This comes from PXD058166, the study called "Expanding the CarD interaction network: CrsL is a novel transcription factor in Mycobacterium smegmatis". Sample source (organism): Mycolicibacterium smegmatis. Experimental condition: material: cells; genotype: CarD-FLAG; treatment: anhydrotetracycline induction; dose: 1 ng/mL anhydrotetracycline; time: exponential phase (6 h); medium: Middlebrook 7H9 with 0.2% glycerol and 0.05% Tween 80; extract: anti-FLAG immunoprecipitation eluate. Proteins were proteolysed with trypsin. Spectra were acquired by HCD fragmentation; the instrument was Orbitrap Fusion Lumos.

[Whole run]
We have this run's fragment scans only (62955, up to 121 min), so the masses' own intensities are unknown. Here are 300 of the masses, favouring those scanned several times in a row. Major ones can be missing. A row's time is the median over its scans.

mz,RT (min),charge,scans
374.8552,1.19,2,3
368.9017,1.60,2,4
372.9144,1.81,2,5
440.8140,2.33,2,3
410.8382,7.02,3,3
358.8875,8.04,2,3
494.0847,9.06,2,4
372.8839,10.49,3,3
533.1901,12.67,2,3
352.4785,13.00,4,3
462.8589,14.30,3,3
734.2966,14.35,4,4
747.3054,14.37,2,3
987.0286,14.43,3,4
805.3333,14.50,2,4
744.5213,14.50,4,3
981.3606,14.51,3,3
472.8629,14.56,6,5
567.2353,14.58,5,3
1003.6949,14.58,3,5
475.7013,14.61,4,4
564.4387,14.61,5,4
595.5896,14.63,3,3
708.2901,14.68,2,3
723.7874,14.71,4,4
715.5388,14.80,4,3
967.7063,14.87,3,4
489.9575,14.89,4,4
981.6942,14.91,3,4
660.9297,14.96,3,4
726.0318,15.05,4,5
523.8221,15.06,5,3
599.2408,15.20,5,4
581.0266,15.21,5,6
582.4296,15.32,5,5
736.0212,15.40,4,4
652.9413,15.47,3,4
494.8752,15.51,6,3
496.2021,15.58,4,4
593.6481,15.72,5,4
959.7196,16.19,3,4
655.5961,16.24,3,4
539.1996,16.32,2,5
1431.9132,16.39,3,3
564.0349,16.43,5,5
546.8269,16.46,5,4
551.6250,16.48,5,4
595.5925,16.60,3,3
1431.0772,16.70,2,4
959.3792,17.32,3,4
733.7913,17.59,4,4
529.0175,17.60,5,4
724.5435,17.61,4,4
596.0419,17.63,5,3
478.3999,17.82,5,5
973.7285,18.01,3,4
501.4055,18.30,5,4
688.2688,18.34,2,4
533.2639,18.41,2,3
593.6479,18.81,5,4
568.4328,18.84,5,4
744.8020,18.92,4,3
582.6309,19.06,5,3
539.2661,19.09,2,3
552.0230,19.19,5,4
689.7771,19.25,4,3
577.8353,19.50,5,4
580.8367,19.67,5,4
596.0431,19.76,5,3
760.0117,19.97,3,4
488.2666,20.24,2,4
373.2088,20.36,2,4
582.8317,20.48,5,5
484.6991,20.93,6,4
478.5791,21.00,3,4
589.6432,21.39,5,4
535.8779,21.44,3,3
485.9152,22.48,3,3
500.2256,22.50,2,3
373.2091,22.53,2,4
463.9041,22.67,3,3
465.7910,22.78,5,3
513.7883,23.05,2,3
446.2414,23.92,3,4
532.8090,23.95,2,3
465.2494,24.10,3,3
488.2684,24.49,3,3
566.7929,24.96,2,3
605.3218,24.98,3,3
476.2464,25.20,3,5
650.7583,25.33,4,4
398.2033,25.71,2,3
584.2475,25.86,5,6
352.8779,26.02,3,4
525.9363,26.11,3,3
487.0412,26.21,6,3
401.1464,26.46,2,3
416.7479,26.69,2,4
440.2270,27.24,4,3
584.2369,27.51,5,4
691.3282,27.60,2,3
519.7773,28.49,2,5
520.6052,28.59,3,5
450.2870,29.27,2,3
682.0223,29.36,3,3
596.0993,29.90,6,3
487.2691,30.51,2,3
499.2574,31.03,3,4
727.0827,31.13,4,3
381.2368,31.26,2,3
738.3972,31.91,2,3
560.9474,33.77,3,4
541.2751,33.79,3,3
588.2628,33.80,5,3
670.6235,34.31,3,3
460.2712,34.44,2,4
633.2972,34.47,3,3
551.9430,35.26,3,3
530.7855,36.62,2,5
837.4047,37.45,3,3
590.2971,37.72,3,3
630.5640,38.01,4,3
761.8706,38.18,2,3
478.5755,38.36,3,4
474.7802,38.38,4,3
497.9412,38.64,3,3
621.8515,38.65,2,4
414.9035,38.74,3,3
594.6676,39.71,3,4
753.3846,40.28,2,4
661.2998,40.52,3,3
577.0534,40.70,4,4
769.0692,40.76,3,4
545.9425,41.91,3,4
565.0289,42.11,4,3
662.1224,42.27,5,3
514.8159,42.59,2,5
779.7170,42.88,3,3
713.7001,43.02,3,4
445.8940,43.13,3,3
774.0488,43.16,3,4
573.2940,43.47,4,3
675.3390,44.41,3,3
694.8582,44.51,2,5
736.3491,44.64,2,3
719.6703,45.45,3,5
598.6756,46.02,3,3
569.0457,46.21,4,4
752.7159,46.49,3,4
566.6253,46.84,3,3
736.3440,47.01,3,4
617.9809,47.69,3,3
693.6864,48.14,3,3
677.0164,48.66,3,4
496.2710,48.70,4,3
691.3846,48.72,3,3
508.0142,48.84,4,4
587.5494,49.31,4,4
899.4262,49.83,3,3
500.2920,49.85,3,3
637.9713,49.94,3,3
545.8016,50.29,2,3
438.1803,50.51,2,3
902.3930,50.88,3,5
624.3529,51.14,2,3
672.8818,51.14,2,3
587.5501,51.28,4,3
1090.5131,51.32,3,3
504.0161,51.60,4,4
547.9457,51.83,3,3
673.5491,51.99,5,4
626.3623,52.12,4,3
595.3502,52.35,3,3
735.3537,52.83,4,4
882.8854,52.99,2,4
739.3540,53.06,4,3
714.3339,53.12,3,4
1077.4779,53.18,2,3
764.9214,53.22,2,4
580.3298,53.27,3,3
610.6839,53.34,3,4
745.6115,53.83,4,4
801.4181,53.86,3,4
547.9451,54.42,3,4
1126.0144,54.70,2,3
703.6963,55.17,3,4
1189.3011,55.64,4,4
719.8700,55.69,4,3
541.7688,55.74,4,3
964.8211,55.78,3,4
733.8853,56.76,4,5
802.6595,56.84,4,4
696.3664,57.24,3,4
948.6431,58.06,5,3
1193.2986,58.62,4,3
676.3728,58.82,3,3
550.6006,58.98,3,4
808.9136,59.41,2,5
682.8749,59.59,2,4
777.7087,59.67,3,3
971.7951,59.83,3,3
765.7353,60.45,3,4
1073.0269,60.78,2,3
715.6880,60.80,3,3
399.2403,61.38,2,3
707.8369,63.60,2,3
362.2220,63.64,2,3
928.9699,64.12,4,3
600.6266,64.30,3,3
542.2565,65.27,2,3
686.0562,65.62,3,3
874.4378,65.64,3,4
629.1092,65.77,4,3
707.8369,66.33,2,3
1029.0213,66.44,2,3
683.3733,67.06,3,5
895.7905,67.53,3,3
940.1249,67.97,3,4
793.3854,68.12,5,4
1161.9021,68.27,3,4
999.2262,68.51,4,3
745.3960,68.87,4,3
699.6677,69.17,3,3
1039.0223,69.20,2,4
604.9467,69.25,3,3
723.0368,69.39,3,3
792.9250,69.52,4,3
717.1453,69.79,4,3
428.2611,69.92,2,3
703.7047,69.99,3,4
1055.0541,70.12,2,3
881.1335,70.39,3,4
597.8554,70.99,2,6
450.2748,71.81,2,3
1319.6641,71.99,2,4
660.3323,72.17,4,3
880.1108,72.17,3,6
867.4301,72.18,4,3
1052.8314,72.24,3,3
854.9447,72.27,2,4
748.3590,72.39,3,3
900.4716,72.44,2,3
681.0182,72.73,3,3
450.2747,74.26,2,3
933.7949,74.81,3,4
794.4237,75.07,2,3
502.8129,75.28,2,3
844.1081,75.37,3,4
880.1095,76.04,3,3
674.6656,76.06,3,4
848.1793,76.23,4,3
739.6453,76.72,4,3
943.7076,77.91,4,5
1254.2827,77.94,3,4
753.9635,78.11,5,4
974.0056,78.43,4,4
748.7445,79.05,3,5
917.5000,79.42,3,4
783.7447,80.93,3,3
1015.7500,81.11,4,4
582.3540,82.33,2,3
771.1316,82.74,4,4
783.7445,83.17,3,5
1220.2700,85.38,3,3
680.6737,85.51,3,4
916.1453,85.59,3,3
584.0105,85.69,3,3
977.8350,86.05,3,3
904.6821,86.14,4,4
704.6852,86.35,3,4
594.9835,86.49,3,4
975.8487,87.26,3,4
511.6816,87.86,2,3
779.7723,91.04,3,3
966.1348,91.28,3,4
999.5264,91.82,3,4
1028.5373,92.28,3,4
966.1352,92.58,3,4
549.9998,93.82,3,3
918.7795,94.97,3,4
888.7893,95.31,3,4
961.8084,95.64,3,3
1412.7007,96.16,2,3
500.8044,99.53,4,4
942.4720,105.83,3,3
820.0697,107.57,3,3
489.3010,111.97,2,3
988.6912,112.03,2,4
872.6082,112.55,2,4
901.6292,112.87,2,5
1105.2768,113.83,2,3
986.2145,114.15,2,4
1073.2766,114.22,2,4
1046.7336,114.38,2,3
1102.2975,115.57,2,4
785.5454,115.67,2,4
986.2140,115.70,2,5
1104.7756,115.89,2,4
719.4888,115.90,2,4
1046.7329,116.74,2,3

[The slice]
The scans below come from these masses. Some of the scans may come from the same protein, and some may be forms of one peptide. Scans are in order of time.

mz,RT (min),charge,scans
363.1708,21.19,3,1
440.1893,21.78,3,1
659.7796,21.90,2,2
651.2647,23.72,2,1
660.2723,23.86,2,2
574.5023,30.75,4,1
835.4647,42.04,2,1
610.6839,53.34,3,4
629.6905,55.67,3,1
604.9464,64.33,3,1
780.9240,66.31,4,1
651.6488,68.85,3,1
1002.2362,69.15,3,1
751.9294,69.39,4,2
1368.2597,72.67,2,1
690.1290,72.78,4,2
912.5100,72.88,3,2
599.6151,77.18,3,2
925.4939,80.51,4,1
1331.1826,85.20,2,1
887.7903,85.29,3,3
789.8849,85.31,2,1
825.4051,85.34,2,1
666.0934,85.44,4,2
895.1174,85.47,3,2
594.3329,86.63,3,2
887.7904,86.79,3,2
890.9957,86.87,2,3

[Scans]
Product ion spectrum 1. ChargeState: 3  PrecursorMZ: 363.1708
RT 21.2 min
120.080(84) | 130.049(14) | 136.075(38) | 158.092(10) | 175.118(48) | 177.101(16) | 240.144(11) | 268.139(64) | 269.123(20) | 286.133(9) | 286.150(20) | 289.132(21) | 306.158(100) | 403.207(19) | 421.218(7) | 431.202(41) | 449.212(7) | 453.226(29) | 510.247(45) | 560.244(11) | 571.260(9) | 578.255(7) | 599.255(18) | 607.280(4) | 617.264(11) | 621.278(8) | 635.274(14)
Ions assigned: imm(F) (120.080), imm(Y) (136.075), y1-NH3 (158.092), y1 (175.118), b2-H2O (268.139), b2-NH3 (269.123), b2 (286.150), y2-NH3 (289.132), y2 (306.158), a3 (421.218), b3-H2O (431.202), b3 (449.212), y3 (453.226), y4 (510.247), b4-H2O (560.244), b4 (578.255), a5 (607.280), b5-H2O (617.264), y5-H2O (621.278), b5 (635.274)
Likeliest peptide: ERYEGFMR
Estimated probability: 99%
Next best: n/a

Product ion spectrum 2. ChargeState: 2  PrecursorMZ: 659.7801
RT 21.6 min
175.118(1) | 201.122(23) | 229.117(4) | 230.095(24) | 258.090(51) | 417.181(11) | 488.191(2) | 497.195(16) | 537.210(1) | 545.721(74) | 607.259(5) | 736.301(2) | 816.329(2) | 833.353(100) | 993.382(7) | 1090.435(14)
Ions assigned: y1 (175.118), a2 (201.122), b2 (229.117), int(PC[+57.0215]-CO) (230.095), int(PC[+57.0215]) (258.090), y7++ (417.181), y8-H2O++ (488.191), y8++ (497.195), y9-NH3++ (537.210), y9++ (545.721), y5 (607.259), y6 (736.301), y7-NH3 (816.329), y7 (833.353), y8 (993.382), y9 (1090.435)
Likeliest peptide: DIPC[+57.0215]PEC[+57.0215]NGTR
Estimated probability: 99%
Next best: n/a

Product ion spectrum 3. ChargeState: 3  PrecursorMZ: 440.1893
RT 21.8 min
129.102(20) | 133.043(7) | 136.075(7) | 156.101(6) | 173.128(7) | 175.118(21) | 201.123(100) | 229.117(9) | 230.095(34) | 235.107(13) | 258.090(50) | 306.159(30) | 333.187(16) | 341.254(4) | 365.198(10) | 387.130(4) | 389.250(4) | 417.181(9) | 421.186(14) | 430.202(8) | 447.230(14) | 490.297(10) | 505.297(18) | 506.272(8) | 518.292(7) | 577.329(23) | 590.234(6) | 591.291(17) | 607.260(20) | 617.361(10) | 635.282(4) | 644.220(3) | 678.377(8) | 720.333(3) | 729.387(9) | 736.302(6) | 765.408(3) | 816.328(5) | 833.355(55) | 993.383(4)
The same neutral mass as scan 2, at another charge and at about the same time. The peaks in common include scan 2's b2, y1, y5, y6, y7, y7++ and y8.
Ions assigned: imm(C(cam)) (133.043), y1 (175.118), a2 (201.123), b2 (229.117), int(PC[+57.0215]-CO) (230.095), int(PC[+57.0215]) (258.090), y3 (333.187), int(C[+57.0215]PE) (387.130), y7++ (417.181), y4-NH3 (430.202), y4 (447.230), y5-NH3 (590.234), y5 (607.260), y6 (736.302), y7-NH3 (816.328), y7 (833.355), y8 (993.383)
Likeliest peptide: DIPC[+57.0215]PEC[+57.0215]NGTR
Estimated probability: 99%
Next best: n/a

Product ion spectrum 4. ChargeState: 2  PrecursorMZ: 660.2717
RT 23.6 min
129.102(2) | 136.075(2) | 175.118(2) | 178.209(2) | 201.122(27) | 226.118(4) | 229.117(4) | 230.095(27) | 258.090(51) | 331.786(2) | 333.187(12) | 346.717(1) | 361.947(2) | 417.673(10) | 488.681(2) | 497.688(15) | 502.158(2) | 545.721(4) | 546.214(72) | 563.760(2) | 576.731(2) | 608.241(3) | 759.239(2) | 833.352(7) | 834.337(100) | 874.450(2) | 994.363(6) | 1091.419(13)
Relative to scan 3, this peptide measures about 0.98 Da heavier. The peaks in common include that scan's b2, y1 and y3. Moved by the same mass, divided by the ion's charge: that scan's y5 to 608.241, y7 to 834.337, y7++ to 417.673, y8 to 994.363.
Ions assigned: y1 (175.118), a2 (201.122), b2 (229.117), int(PC[+57.0215]-CO) (230.095), int(PC[+57.0215]) (258.090), y3 (333.187), y7++ (417.673), y8-H2O++ (488.681), y8++ (497.688), int(PEC[+57.0215]N[+0.9840]) (502.158), y9++ (546.214), y5 (608.241), int(PC[+57.0215]PEC[+57.0215]N[+0.9840]) (759.239), y7 (834.337), y8 (994.363), y9 (1091.419)
Likeliest peptide: DIPC[+57.0215]PEC[+57.0215]N[+0.9840]GTR
Estimated probability: 99%
Next best: n/a

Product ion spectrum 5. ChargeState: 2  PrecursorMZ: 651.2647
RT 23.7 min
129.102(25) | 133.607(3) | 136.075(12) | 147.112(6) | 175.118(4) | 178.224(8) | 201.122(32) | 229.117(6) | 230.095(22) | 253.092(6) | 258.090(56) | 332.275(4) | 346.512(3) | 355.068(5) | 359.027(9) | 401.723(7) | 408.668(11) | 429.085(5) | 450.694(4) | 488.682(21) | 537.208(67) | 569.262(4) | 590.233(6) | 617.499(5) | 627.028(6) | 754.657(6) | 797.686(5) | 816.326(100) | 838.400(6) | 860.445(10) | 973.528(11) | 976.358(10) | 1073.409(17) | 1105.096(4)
Relative to scan 2, this peptide measures about 17.03 Da lighter. Shared peaks include that scan's b2 and y1. Shifted by that mass, divided by the ion's charge: that scan's y5 to 590.233, y7 to 816.326, y7++ to 408.668, y8 to 976.358, y8++ to 488.682.
Ions assigned: y1 (175.118), a2 (201.122), b2 (229.117), int(PC[+57.0215]-CO) (230.095), int(PC[+57.0215]) (258.090), y7++ (408.668), y8++ (488.682), y9++ (537.208), y5 (590.233), y7 (816.326), y8 (976.358), y9 (1073.409)
Likeliest peptide: DIPC[+57.0215]PEC[+57.0215]N[-17.0265]GTR
Estimated probability: 70%
Next best: n/a

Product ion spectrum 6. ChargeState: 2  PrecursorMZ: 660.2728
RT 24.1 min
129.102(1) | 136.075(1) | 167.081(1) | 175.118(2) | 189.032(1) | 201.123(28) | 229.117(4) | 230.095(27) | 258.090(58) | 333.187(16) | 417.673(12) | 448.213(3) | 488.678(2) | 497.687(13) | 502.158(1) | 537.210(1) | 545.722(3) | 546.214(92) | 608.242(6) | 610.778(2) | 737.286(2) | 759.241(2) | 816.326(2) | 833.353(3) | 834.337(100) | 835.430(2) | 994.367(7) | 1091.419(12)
The same precursor as scan 4. Recurring here: scan 4's y3, y5, y7, y7++, y8, y8++, y9 and y9++.
Ions assigned: y1 (175.118), a2 (201.123), b2 (229.117), int(PC[+57.0215]-CO) (230.095), int(PC[+57.0215]) (258.090), y3 (333.187), y7++ (417.673), y4 (448.213), y8-H2O++ (488.678), y8++ (497.687), int(PEC[+57.0215]N[+0.9840]) (502.158), y9-H2O++ (537.210), y9++ (546.214), y5 (608.242), y6 (737.286), int(PC[+57.0215]PEC[+57.0215]N[+0.9840]) (759.241), y7-H2O (816.326), y7 (834.337), y8 (994.367), y9 (1091.419)
Likeliest peptide: DIPC[+57.0215]PEC[+57.0215]N[+0.9840]GTR
Estimated probability: 99%
Next best: n/a

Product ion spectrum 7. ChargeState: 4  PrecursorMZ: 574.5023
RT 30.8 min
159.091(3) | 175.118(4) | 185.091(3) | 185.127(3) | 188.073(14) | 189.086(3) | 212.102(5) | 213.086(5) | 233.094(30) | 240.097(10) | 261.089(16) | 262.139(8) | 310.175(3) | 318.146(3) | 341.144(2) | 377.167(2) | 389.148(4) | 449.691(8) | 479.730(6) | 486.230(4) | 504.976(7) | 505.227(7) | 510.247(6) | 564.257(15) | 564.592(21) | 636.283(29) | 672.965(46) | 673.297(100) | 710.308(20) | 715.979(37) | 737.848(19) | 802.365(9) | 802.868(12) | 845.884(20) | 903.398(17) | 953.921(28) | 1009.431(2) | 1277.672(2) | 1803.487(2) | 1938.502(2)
Ions assigned: y1 (175.118), a2 (233.094), b2 (261.089), b3 (389.148), y7++ (479.730), y4 (510.247), y13+++ (564.257), y13+++ M+1 (564.592), y15+++ (636.283), y11++ (737.848), y13++ (845.884), y14++ (903.398), y15++ (953.921), y16-NH3++ (1009.431)
Likeliest peptide: MEQTDSEQMKERYEGFMR
Estimated probability: 99%
Next best: n/a

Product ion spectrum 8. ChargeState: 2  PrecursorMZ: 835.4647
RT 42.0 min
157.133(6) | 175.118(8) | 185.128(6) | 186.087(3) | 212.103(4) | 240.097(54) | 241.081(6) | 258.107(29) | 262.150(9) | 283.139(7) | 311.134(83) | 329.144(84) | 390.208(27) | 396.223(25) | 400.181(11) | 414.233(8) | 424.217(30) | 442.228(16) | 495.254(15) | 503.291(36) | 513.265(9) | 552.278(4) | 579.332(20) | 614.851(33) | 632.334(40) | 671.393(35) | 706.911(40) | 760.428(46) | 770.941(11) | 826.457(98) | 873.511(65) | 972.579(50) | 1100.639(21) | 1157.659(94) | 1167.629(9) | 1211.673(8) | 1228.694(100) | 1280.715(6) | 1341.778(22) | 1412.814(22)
Ions assigned: int(AI-CO) (157.133), y1 (175.118), int(AI) (185.128), int(GQ) (186.087), b2-H2O (240.097), b2-NH3 (241.081), b2 (258.107), y2 (262.150), b3-H2O (311.134), b3 (329.144), y3 (390.208), a4 (414.233), b4-H2O (424.217), b4 (442.228), b5-H2O (495.254), y4 (503.291), b5 (513.265), b6-H2O (552.278), y10++ (579.332), y11++ (614.851), y5 (632.334), y12++ (671.393), y13++ (706.911), y6 (760.428), y14++ (770.941), p-H2O++ (826.457), y7 (873.511), y8 (972.579), y9 (1100.639), y10 (1157.659), b11 (1167.629), y11-NH3 (1211.673), y11 (1228.694), b12 (1280.715), y12 (1341.778), y13 (1412.814)
Likeliest peptide: EQAIAGQVLKEIQSR
Estimated probability: 99%
Next best: n/a

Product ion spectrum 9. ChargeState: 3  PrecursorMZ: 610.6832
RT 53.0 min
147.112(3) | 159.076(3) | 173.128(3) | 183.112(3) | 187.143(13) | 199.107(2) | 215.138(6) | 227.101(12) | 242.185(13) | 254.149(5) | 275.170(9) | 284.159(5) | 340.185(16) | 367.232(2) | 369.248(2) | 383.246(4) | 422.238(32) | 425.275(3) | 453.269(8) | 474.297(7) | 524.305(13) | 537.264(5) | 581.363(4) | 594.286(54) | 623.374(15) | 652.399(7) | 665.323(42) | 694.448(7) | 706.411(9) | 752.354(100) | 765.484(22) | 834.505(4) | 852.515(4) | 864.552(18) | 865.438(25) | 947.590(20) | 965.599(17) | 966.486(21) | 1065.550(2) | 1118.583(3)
Ions assigned: y1 (147.112), int(SA) (159.076), int(TL-CO) (187.143), int(PE-CO) (199.107), int(TL) (215.138), int(PE) (227.101), b2 (242.185), y3 (275.170), int(PEI) (340.185), b7++ (383.246), y4 (422.238), int(PEIL) (453.269), b9-H2O++ (474.297), int(PEILA) (524.305), y5 (537.264), b5 (581.363), y6 (594.286), int(PEILAV) (623.374), y7 (665.323), b6 (694.448), y8 (752.354), b7 (765.484), b8 (864.552), y9 (865.438), b9-H2O (947.590), b9 (965.599), y10 (966.486), y11 (1065.550), y12-H2O (1118.583)
Likeliest peptide: LKPEILAVTLSAGDFGAK
Estimated probability: 99%
Next best: n/a

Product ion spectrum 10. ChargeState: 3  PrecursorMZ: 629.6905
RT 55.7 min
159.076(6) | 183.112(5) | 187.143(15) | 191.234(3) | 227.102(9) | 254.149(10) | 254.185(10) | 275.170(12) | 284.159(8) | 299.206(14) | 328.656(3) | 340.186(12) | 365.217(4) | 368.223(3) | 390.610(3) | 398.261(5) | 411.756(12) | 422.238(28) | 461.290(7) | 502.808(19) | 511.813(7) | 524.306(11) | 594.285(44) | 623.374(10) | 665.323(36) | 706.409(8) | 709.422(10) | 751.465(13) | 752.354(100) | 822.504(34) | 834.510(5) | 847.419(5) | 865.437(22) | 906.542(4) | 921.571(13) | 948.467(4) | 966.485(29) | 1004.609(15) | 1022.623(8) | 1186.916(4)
Ions assigned: int(SA) (159.076), int(PE) (227.102), b4-H2O++ (254.149), y3 (275.170), b2 (299.206), int(PEI) (340.186), b7++ (411.756), y4 (422.238), b8++ (461.290), b9-H2O++ (502.808), b9++ (511.813), int(PEILA) (524.306), y6 (594.285), int(PEILAV) (623.374), y7 (665.323), b6 (751.465), y8 (752.354), b7 (822.504), y9-H2O (847.419), y9 (865.437), b8 (921.571), y10-H2O (948.467), y10 (966.485), b9-H2O (1004.609), b9 (1022.623)
Likeliest peptide: LK[+57.0215]PEILAVTLSAGDFGAK
Estimated probability: 45%
Next best: [+57.0215]-LKPEILAVTLSAGDFGAK - 20%

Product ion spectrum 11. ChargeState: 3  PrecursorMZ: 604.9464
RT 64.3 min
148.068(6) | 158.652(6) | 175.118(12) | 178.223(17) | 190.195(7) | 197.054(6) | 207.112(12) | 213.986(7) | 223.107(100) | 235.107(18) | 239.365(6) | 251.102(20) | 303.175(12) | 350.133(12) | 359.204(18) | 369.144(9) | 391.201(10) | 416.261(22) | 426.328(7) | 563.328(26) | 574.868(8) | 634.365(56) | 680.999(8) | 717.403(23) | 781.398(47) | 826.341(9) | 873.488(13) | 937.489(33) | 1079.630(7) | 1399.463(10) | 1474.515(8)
Ions assigned: y1 (175.118), int(YA-CO) (207.112), a2 (223.107), int(YA) (235.107), b2 (251.102), y2 (303.175), int(YAD) (350.133), y6-CH4SO++ (359.204), y6++ (391.201), y3 (416.261), y4 (563.328), y5 (634.365), y6-CH4SO (717.403), y6 (781.398), y8-CH4SO (873.488), y8 (937.489)
Likeliest peptide: SYYADFEGVM[+15.9949]AFLQR
Estimated probability: 99%
Next best: n/a

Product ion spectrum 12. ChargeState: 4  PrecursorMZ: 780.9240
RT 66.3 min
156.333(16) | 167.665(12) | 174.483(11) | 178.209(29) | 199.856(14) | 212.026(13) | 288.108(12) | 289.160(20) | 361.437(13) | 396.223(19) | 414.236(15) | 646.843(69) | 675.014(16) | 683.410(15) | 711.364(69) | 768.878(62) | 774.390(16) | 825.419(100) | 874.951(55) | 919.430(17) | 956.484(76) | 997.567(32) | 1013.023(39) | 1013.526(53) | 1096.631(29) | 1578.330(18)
Ions assigned: y2 (289.160), b4-H2O (396.223), b4 (414.236), y11++ (646.843), y12++ (711.364), y13++ (768.878), y15++ (874.951), y16++ (956.484), b11 (997.567), y17++ (1013.023), y17++ M+1 (1013.526), b12 (1096.631)
Likeliest peptide: LATQIGSGLVGVLYVLDEPSIGLHQRDNR
Estimated probability: 90%
Next best: n/a

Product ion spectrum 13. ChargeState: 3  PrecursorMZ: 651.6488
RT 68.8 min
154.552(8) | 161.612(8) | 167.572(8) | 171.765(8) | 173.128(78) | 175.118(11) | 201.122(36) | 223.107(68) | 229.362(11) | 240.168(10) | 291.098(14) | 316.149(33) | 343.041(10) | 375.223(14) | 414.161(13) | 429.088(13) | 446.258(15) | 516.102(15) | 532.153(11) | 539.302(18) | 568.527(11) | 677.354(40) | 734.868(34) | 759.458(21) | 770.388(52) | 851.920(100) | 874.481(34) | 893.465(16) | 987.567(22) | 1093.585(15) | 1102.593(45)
Ions assigned: y1 (175.118), a2 (223.107), b3 (414.161), y9++ (539.302), y11++ (677.354), y12++ (734.868), y13++ (770.388), y14++ (851.920)
Likeliest peptide: SYYADFEGVMAFLQRR
Estimated probability: 90%
Next best: n/a
Likely co-fragmented peptide: SLDLDSIIAEVK [z=2] - b2 (201.122), b3 (316.149), y3 (375.223), y4 (446.258), y7 (759.458), y8 (874.481), y9 (987.567), y10 (1102.593)

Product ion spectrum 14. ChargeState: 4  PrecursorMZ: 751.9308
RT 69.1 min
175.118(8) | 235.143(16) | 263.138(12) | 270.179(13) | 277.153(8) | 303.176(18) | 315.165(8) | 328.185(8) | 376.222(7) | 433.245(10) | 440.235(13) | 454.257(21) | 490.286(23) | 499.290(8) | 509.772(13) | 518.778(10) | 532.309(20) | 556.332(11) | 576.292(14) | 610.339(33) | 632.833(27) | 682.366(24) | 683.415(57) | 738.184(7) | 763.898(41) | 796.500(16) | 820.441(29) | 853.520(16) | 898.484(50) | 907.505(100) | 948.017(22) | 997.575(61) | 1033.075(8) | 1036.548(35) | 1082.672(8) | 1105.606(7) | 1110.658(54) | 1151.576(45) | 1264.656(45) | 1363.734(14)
Ions assigned: y1 (175.118), int(YV-CO) (235.143), int(YV) (263.138), int(GLV) (270.179), int(LY) (277.153), y2 (303.176), int(IGSG) (315.165), int(VLD) (328.185), int(VLY) (376.222), int(GVLY) (433.245), y3 (440.235), y8++ (454.257), b10-H2O++ (490.286), b10++ (499.290), y9-H2O++ (509.772), y9++ (518.778), y10++ (576.292), y5 (610.339), y11++ (632.833), y12++ (682.366), b6 (683.415), y13++ (763.898), b7 (796.500), y14++ (820.441), b8 (853.520), y16++ (898.484), y8 (907.505), y17++ (948.017), b10 (997.575), y19++ (1033.075), y9 (1036.548), b11 (1110.658), y10 (1151.576), y11 (1264.656), y12 (1363.734)
Likeliest peptide: IRLATQIGSGLVGVLYVLDEPSIGLHQR
Estimated probability: 99%
Next best: n/a

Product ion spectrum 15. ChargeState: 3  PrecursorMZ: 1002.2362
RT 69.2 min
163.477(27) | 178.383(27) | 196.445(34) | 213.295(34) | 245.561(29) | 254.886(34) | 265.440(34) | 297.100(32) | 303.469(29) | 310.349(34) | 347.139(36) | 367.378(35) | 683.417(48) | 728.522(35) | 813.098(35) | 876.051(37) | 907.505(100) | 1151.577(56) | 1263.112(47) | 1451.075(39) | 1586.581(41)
Same neutral mass as scan 14, at another charge and at about the same time. Recurring here: that scan's b6, y8 and y10.
Ions assigned: b6 (683.417), y8 (907.505), y10 (1151.577)
Likeliest peptide: IRLATQIGSGLVGVLYVLDEPSIGLHQR
Estimated probability: 60%
Next best: n/a

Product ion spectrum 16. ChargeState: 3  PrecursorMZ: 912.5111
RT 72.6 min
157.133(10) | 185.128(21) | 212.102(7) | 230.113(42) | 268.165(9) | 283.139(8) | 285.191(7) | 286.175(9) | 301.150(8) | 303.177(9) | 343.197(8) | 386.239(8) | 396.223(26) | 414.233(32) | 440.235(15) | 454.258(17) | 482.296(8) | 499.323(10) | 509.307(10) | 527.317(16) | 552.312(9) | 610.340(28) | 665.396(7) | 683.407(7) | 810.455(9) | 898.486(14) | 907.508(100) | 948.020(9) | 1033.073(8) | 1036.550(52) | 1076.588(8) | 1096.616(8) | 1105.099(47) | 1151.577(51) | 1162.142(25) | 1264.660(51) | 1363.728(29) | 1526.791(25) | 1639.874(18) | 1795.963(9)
Relative to scan 14, the neutral mass is about 269.18 Da lighter. Shared peaks include scan 14's y8++, y9, y10, y11, y12, y16++, y17++ and y19++. Moved by the same mass: that scan's b6 to 414.233 (b4 here), b7 to 527.317 (b5 here).
Ions assigned: a2 (157.133), b2 (185.128), int(TQ-H2O) (212.102), int(TQ) (230.113), b3-H2O (268.165), int(ATQ-H2O) (283.139), b3 (286.175), int(ATQ) (301.150), y2 (303.177), int(TQI) (343.197), a4 (386.239), b4-H2O (396.223), b4 (414.233), y3 (440.235), y8++ (454.258), a5 (499.323), b5-H2O (509.307), b5 (527.317), y5 (610.340), y7 (810.455), y16++ (898.486), y8 (907.508), y17++ (948.020), y19++ (1033.073), y9 (1036.550), y20++ (1076.588), y21++ (1105.099), y10 (1151.577), y11 (1264.660), y12 (1363.728), y13 (1526.791), y14 (1639.874), y16 (1795.963)
Likeliest peptide: LATQIGSGLVGVLYVLDEPSIGLHQR
Estimated probability: 99%
Next best: n/a

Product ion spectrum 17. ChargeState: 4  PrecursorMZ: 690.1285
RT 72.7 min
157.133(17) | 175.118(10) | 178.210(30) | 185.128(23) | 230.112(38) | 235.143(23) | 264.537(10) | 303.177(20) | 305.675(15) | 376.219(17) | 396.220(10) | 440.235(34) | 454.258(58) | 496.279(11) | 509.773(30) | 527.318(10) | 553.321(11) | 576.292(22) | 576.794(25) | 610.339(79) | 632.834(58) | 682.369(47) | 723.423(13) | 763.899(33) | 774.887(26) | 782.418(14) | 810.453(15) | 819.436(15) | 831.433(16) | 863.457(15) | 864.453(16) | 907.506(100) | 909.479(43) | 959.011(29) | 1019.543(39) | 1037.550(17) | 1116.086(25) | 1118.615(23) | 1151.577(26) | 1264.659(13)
Ions assigned: none
Likeliest peptide: unassigned

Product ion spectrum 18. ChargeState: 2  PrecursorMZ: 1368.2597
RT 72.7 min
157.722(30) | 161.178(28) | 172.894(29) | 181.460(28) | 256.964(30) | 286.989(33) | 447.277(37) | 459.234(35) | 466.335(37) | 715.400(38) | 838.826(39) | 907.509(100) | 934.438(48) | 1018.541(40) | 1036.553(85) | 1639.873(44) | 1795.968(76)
Same neutral mass as scan 16, in a different charge state and at about the same time. The peaks in common include scan 16's y8, y9, y14 and y16.
Ions assigned: y8 (907.509), y9-H2O (1018.541), y9 (1036.553), y14 (1639.873), y16 (1795.968)
Likeliest peptide: LATQIGSGLVGVLYVLDEPSIGLHQR
Estimated probability: 60%
Next best: n/a

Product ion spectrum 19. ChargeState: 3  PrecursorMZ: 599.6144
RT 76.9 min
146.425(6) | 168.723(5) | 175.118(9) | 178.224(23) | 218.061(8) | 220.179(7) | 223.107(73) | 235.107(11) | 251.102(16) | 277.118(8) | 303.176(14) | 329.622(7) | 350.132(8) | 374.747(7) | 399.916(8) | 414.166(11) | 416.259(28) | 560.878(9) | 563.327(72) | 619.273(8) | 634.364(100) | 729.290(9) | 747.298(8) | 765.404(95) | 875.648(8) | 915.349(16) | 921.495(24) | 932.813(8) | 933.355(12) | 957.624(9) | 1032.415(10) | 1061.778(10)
Against scan 11, this peptide measures about 16.00 Da lighter. Shared peaks include that scan's b2, y1, y2, y3, y4 and y5. Moved by the same mass: scan 11's y6 to 765.404, y8 to 921.495.
Ions assigned: y1 (175.118), a2 (223.107), int(YA) (235.107), b2 (251.102), int(FE) (277.118), y2 (303.176), int(YAD) (350.132), b3 (414.166), y3 (416.259), y4 (563.327), y5 (634.364), b6-H2O (729.290), b6 (747.298), y6 (765.404), b8-H2O (915.349), y8 (921.495), b8 (933.355)
Likeliest peptide: SYYADFEGVMAFLQR
Estimated probability: 99%
Next best: n/a

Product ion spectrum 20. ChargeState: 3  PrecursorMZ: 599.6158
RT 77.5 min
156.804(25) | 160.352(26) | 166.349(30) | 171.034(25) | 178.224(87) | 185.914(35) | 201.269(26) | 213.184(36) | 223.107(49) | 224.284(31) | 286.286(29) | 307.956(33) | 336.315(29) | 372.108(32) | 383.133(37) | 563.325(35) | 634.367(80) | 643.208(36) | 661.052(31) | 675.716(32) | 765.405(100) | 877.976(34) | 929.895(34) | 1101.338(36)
Same precursor as scan 19. Shared peaks include scan 19's y4, y5 and y6.
Ions assigned: a2 (223.107), y4 (563.325), y5 (634.367), y6 (765.405)
Likeliest peptide: SYYADFEGVMAFLQR
Estimated probability: 60%
Next best: n/a

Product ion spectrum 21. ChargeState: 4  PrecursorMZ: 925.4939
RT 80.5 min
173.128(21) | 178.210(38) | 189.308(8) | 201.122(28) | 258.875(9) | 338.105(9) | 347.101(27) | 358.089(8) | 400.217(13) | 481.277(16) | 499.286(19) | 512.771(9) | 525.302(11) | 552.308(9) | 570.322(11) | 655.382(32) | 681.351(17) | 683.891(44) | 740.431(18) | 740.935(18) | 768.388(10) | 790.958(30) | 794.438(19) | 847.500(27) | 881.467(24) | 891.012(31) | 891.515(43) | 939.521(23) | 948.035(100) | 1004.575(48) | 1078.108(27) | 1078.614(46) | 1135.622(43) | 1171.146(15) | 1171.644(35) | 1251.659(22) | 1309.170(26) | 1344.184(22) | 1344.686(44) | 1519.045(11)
Ions assigned: a2 (173.128), b2 (201.122), int(ADC[+57.0215]) (347.101), b4 (400.217), b5-H2O (481.277), b5 (499.286), b6-H2O (552.308), b6 (570.322), y12++ (655.382), b7-H2O (681.351), y13++ (683.891), y14++ (740.431), y14++ M+1 (740.935), y15++ (790.958), b8-H2O (794.438), y16++ (847.500), b9-H2O (881.467), y17++ (891.012), y17++ M+1 (891.515), y18-NH3++ (939.521), y18++ (948.035), y19++ (1004.575), y20++ (1078.108), y20++ M+1 (1078.614), y21++ (1135.622), y22++ (1171.146), y22++ M+1 (1171.644), y25++ (1344.184), y25++ M+1 (1344.686)
Likeliest peptide: SIAQVAELSIADC[+57.0215]ADFLNSLTLGPREQAIAGQVLK
Estimated probability: 90%
Next best: n/a

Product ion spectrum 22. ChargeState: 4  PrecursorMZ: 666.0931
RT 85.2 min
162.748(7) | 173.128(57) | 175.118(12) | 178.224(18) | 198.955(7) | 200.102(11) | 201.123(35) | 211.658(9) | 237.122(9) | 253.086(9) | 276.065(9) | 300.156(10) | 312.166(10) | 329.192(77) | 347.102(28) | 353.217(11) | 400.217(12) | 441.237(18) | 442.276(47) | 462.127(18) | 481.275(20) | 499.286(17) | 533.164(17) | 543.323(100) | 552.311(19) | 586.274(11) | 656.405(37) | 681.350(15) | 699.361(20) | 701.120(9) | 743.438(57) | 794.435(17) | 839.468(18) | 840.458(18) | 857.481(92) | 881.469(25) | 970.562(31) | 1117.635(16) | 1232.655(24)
Relative to scan 21, this peptide measures about 1037.60 Da lighter. The peaks in common include scan 21's b2, b4 and b5.
Ions assigned: a2 (173.128), y1 (175.118), int(AQ) (200.102), b2 (201.123), int(DC[+57.0215]) (276.065), int(VAE) (300.156), y3-NH3 (312.166), y3 (329.192), int(ADC[+57.0215]) (347.102), b4 (400.217), y4 (442.276), int(DC[+57.0215]AD) (462.127), b5-H2O (481.275), b5 (499.286), y5 (543.323), b6-H2O (552.311), y6 (656.405), b7-H2O (681.350), b7 (699.361), y7 (743.438), b8-H2O (794.435), y8-H2O (839.468), y8-NH3 (840.458), y8 (857.481), b9-H2O (881.469), y9 (970.562), y10 (1117.635), y11 (1232.655)
Likeliest peptide: SIAQVAELSIADC[+57.0215]ADFLNSLTLGPR
Estimated probability: 99%
Next best: n/a

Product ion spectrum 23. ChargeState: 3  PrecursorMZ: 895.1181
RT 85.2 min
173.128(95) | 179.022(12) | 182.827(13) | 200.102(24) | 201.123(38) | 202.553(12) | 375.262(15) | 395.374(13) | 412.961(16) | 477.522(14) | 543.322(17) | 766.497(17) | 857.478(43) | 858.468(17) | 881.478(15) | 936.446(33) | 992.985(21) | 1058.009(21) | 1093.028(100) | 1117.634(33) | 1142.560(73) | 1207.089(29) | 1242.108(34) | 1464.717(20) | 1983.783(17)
Ions assigned: a2 (173.128), int(AQ) (200.102), b2 (201.123), y5 (543.322), y8 (857.478), y17++ (936.446), y18++ (992.985), y20++ (1093.028), y10 (1117.634), y21++ (1142.560), y23++ (1242.108)
Likeliest peptide: SIAQVAELSIADC[+57.0215]ADFLNSLTLGPR plus a sodium ion in place of a proton (+21.982 Da), site not determined
Estimated probability: 40%
Next best: n/a

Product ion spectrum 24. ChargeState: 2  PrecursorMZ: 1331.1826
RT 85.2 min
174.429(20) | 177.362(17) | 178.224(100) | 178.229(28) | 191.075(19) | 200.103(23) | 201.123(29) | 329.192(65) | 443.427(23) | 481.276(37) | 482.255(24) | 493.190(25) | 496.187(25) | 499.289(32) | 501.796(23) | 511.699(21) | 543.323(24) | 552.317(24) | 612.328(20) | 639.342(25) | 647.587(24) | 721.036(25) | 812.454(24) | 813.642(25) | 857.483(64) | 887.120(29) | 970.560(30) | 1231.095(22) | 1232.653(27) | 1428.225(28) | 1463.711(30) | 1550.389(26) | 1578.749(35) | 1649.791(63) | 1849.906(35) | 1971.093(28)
The same neutral mass as scan 22, in a different charge state and at about the same time. The peaks in common include scan 22's b2, b5, y3, y5, y8, y9 and y11.
Ions assigned: int(AQ) (200.103), b2 (201.123), y3 (329.192), b5-H2O (481.276), b5-NH3 (482.255), b5 (499.289), y5 (543.323), b6-H2O (552.317), b8 (812.454), y8 (857.483), y9 (970.560), y11 (1232.653), y13 (1463.711), y14 (1578.749), y15 (1649.791), y17 (1849.906)
Likeliest peptide: SIAQVAELSIADC[+57.0215]ADFLNSLTLGPR
Estimated probability: 90%
Next best: n/a

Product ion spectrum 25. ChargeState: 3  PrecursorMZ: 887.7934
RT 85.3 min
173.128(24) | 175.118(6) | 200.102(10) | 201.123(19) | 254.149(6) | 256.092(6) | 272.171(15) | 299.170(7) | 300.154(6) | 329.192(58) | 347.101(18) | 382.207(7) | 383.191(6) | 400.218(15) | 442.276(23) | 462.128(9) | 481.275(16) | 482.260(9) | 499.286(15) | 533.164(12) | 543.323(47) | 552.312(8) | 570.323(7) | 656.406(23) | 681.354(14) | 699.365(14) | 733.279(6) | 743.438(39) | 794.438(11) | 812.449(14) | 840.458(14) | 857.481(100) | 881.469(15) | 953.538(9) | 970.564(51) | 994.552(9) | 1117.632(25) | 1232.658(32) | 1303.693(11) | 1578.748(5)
Same neutral mass as scan 24, in a different charge state and at about the same time. The peaks in common include that scan's b5, b8, y3, y5, y8, y9, y11 and y14.
Ions assigned: a2 (173.128), y1 (175.118), int(AQ) (200.102), b2 (201.123), b3-H2O (254.149), y2 (272.171), int(AQV) (299.170), int(VAE) (300.154), y3 (329.192), int(ADC[+57.0215]) (347.101), b4-H2O (382.207), b4-NH3 (383.191), b4 (400.218), y4 (442.276), int(DC[+57.0215]AD) (462.128), b5-H2O (481.275), b5-NH3 (482.260), b5 (499.286), y5 (543.323), b6-H2O (552.312), b6 (570.323), y6 (656.406), b7-H2O (681.354), b7 (699.365), y7 (743.438), b8-H2O (794.438), b8 (812.449), y8-NH3 (840.458), y8 (857.481), b9-H2O (881.469), y9-NH3 (953.538), y9 (970.564), b10-H2O (994.552), y10 (1117.632), y11 (1232.658), y12 (1303.693), y14 (1578.748)
Likeliest peptide: SIAQVAELSIADC[+57.0215]ADFLNSLTLGPR
Estimated probability: 99%
Next best: n/a

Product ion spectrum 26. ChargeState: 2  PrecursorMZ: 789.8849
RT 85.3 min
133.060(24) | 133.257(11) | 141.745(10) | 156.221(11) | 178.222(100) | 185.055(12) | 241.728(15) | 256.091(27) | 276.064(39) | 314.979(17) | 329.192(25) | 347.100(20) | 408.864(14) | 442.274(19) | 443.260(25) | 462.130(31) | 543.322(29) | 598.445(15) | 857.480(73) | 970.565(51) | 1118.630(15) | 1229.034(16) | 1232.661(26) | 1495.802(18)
Relative to scan 22, this peptide measures about 1082.59 Da lighter. Shared peaks include that scan's y3, y4, y5, y8, y9 and y11.
Ions assigned: b2 (276.064), y3 (329.192), b3 (347.100), y4 (442.274), b4 (462.130), y5 (543.322), y8 (857.480), y9 (970.565), y11 (1232.661)
Likeliest peptide: DC[+57.0215]ADFLNSLTLGPR
Estimated probability: 99%
Next best: n/a

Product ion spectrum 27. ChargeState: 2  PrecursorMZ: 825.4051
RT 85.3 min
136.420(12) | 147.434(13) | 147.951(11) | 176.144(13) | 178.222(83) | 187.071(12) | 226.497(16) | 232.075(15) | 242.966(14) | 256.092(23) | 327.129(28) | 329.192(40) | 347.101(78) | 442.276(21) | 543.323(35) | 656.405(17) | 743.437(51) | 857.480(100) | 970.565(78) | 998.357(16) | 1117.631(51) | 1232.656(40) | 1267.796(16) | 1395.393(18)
Against scan 26, this peptide measures about 71.04 Da heavier. Shared peaks include scan 26's y3, y4, y5, y8, y9 and y11. Moved by the same mass: that scan's b2 to 347.101 (b3 here).
Ions assigned: b2 (187.071), int(C[+57.0215]A) (232.075), y3 (329.192), b3 (347.101), y4 (442.276), y5 (543.323), y6 (656.405), y7 (743.437), y8 (857.480), y9 (970.565), y10 (1117.631), y11 (1232.656)
Likeliest peptide: ADC[+57.0215]ADFLNSLTLGPR
Estimated probability: 99%
Next best: n/a

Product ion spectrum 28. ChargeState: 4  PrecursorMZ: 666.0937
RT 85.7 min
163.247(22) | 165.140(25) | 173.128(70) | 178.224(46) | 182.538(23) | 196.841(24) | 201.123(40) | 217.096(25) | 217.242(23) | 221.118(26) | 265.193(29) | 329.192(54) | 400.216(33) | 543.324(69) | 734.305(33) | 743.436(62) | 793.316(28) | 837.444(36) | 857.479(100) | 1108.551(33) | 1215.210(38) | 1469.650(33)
Same precursor as scan 22. Shared peaks include scan 22's b2, b4, y3, y5, y7 and y8.
Ions assigned: a2 (173.128), b2 (201.123), y3 (329.192), b4 (400.216), y5 (543.324), y7 (743.436), y8 (857.479)
Likeliest peptide: SIAQVAELSIADC[+57.0215]ADFLNSLTLGPR
Estimated probability: 90%
Next best: n/a

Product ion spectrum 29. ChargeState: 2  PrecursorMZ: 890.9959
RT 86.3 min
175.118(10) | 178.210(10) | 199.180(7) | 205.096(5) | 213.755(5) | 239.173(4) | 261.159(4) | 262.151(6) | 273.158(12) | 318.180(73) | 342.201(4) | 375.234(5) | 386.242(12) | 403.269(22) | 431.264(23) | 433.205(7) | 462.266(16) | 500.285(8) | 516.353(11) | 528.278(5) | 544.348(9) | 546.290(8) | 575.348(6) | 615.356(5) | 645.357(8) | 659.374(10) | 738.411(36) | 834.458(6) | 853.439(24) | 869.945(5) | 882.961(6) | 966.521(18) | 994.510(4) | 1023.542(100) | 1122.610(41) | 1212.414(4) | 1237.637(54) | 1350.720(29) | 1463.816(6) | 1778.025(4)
Ions assigned: y1 (175.118), int(GF) (205.096), int(FL) (261.159), y2 (262.151), b3 (318.180), int(LLD) (342.201), y3 (375.234), a4 (403.269), b4 (431.264), y4 (462.266), a5 (516.353), b5 (544.348), y5 (575.348), b6 (659.374), y6 (738.411), y15++ (834.458), y7 (853.439), y8 (966.521), y9 (1023.542), y10 (1122.610), y11 (1237.637), y12 (1350.720), y13 (1463.816)
Likeliest peptide: LGFLLDVGLDYLSLSR
Estimated probability: 99%
Next best: n/a

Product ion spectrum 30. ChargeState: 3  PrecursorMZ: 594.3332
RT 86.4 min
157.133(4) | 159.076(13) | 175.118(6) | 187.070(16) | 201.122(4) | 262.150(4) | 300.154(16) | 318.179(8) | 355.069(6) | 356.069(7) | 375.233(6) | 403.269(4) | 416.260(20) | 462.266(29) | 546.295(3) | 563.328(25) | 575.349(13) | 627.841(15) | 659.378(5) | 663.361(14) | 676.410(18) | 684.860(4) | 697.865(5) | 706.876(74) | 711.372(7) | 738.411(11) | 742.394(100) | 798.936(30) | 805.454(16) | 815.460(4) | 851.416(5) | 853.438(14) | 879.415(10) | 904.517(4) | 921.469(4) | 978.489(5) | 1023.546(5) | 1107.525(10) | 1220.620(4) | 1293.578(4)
The same neutral mass as scan 29, in a different charge state and at about the same time. Recurring here: that scan's y1, y2, y3, y4, y5, y6, y7 and y9.
Ions assigned: y1 (175.118), y2 (262.150), b3 (318.179), y3 (375.233), y4 (462.266), y5 (575.349), b6 (659.378), y6 (738.411), b8 (815.460), y7 (853.438), y9 (1023.546), y11-NH3 (1220.620)
Likeliest peptide: LGFLLDVGLDYLSLSR
Estimated probability: 99%
Next best: n/a

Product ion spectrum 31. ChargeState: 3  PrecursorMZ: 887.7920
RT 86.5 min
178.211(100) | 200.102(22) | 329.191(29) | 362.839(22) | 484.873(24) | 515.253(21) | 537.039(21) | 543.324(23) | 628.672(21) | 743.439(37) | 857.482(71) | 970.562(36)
Same neutral mass as scan 24, at another charge. Recurring here: that scan's y3, y5, y8 and y9.
Ions assigned: int(AQ) (200.102), y3 (329.191), y5 (543.324), y7 (743.439), y8 (857.482), y9 (970.562)
Likeliest peptide: SIAQVAELSIADC[+57.0215]ADFLNSLTLGPR
Estimated probability: 60%
Next best: n/a

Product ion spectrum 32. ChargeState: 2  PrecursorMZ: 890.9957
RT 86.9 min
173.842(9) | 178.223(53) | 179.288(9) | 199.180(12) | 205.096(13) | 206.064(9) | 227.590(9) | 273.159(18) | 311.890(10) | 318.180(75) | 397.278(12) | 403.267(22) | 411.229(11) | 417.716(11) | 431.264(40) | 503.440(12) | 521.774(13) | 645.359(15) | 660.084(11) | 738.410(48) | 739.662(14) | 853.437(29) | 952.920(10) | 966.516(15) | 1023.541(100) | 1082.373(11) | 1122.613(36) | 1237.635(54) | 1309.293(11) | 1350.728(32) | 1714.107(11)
Same precursor as scan 29. The peaks in common include scan 29's b4, y6, y7, y8, y9, y10, y11 and y12.
Ions assigned: int(GF) (205.096), b3 (318.180), a4 (403.267), b4 (431.264), y6 (738.410), y7 (853.437), y8 (966.516), y9 (1023.541), y10 (1122.613), y11 (1237.635), y12 (1350.728)
Likeliest peptide: LGFLLDVGLDYLSLSR
Estimated probability: 99%
Next best: n/a

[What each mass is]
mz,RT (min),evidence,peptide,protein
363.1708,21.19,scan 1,ERYEGFMR,uvrA
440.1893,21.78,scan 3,DIPC[+57.0215]PEC[+57.0215]NGTR,uvrA
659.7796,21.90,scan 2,DIPC[+57.0215]PEC[+57.0215]NGTR,uvrA
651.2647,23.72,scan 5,DIPC[+57.0215]PEC[+57.0215]N[-17.0265]GTR (uncertain),"uvrA, if the peptide is right"
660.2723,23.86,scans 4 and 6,DIPC[+57.0215]PEC[+57.0215]N[+0.9840]GTR,uvrA
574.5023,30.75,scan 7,MEQTDSEQMKERYEGFMR,uvrA
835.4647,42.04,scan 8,EQAIAGQVLKEIQSR,uvrA
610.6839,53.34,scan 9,LKPEILAVTLSAGDFGAK,uvrA
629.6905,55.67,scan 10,LK[+57.0215]PEILAVTLSAGDFGAK (only a guess),"uvrA, if the peptide is right"
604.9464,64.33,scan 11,SYYADFEGVM[+15.9949]AFLQR,uvrA
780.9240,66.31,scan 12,LATQIGSGLVGVLYVLDEPSIGLHQRDNR,uvrA
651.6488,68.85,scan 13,SYYADFEGVMAFLQRR,uvrA
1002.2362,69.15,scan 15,IRLATQIGSGLVGVLYVLDEPSIGLHQR (uncertain),"uvrA, if the peptide is right"
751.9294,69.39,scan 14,IRLATQIGSGLVGVLYVLDEPSIGLHQR,uvrA
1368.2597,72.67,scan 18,LATQIGSGLVGVLYVLDEPSIGLHQR (uncertain),"uvrA, if the peptide is right"
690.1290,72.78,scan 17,unknown,-
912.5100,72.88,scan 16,LATQIGSGLVGVLYVLDEPSIGLHQR,uvrA
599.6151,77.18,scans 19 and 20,SYYADFEGVMAFLQR,uvrA
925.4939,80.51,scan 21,SIAQVAELSIADC[+57.0215]ADFLNSLTLGPREQAIAGQVLK,uvrA
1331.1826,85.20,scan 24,SIAQVAELSIADC[+57.0215]ADFLNSLTLGPR,uvrA
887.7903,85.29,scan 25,SIAQVAELSIADC[+57.0215]ADFLNSLTLGPR,uvrA
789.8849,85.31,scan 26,DC[+57.0215]ADFLNSLTLGPR,uvrA
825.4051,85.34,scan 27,ADC[+57.0215]ADFLNSLTLGPR,uvrA
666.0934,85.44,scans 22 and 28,SIAQVAELSIADC[+57.0215]ADFLNSLTLGPR,uvrA
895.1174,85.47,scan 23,"SIAQVAELSIADC[+57.0215]ADFLNSLTLGPR and a sodium ion in place of a proton (+21.982 Da), position not fixed by the fragments (only a guess)","uvrA, if the peptide is right"
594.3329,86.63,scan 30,LGFLLDVGLDYLSLSR,uvrA
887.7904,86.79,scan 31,SIAQVAELSIADC[+57.0215]ADFLNSLTLGPR (uncertain),"uvrA, if the peptide is right"
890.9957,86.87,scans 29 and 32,LGFLLDVGLDYLSLSR,uvrA

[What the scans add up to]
- Scans 1, 2, 3, 4, 6, 7, 8, 9, 11, 12, 13, 14, 16, 19, 21, 22, 24, 25, 26, 27, 28, 29, 30 and 32: 15 peptides of UvrABC system protein A (uvrA, A0QYW4). These scans cover residues 375-493 and 506-536 of its 964 residues. Scans 5, 10, 15, 18, 20, 23 and 31 may belong here too.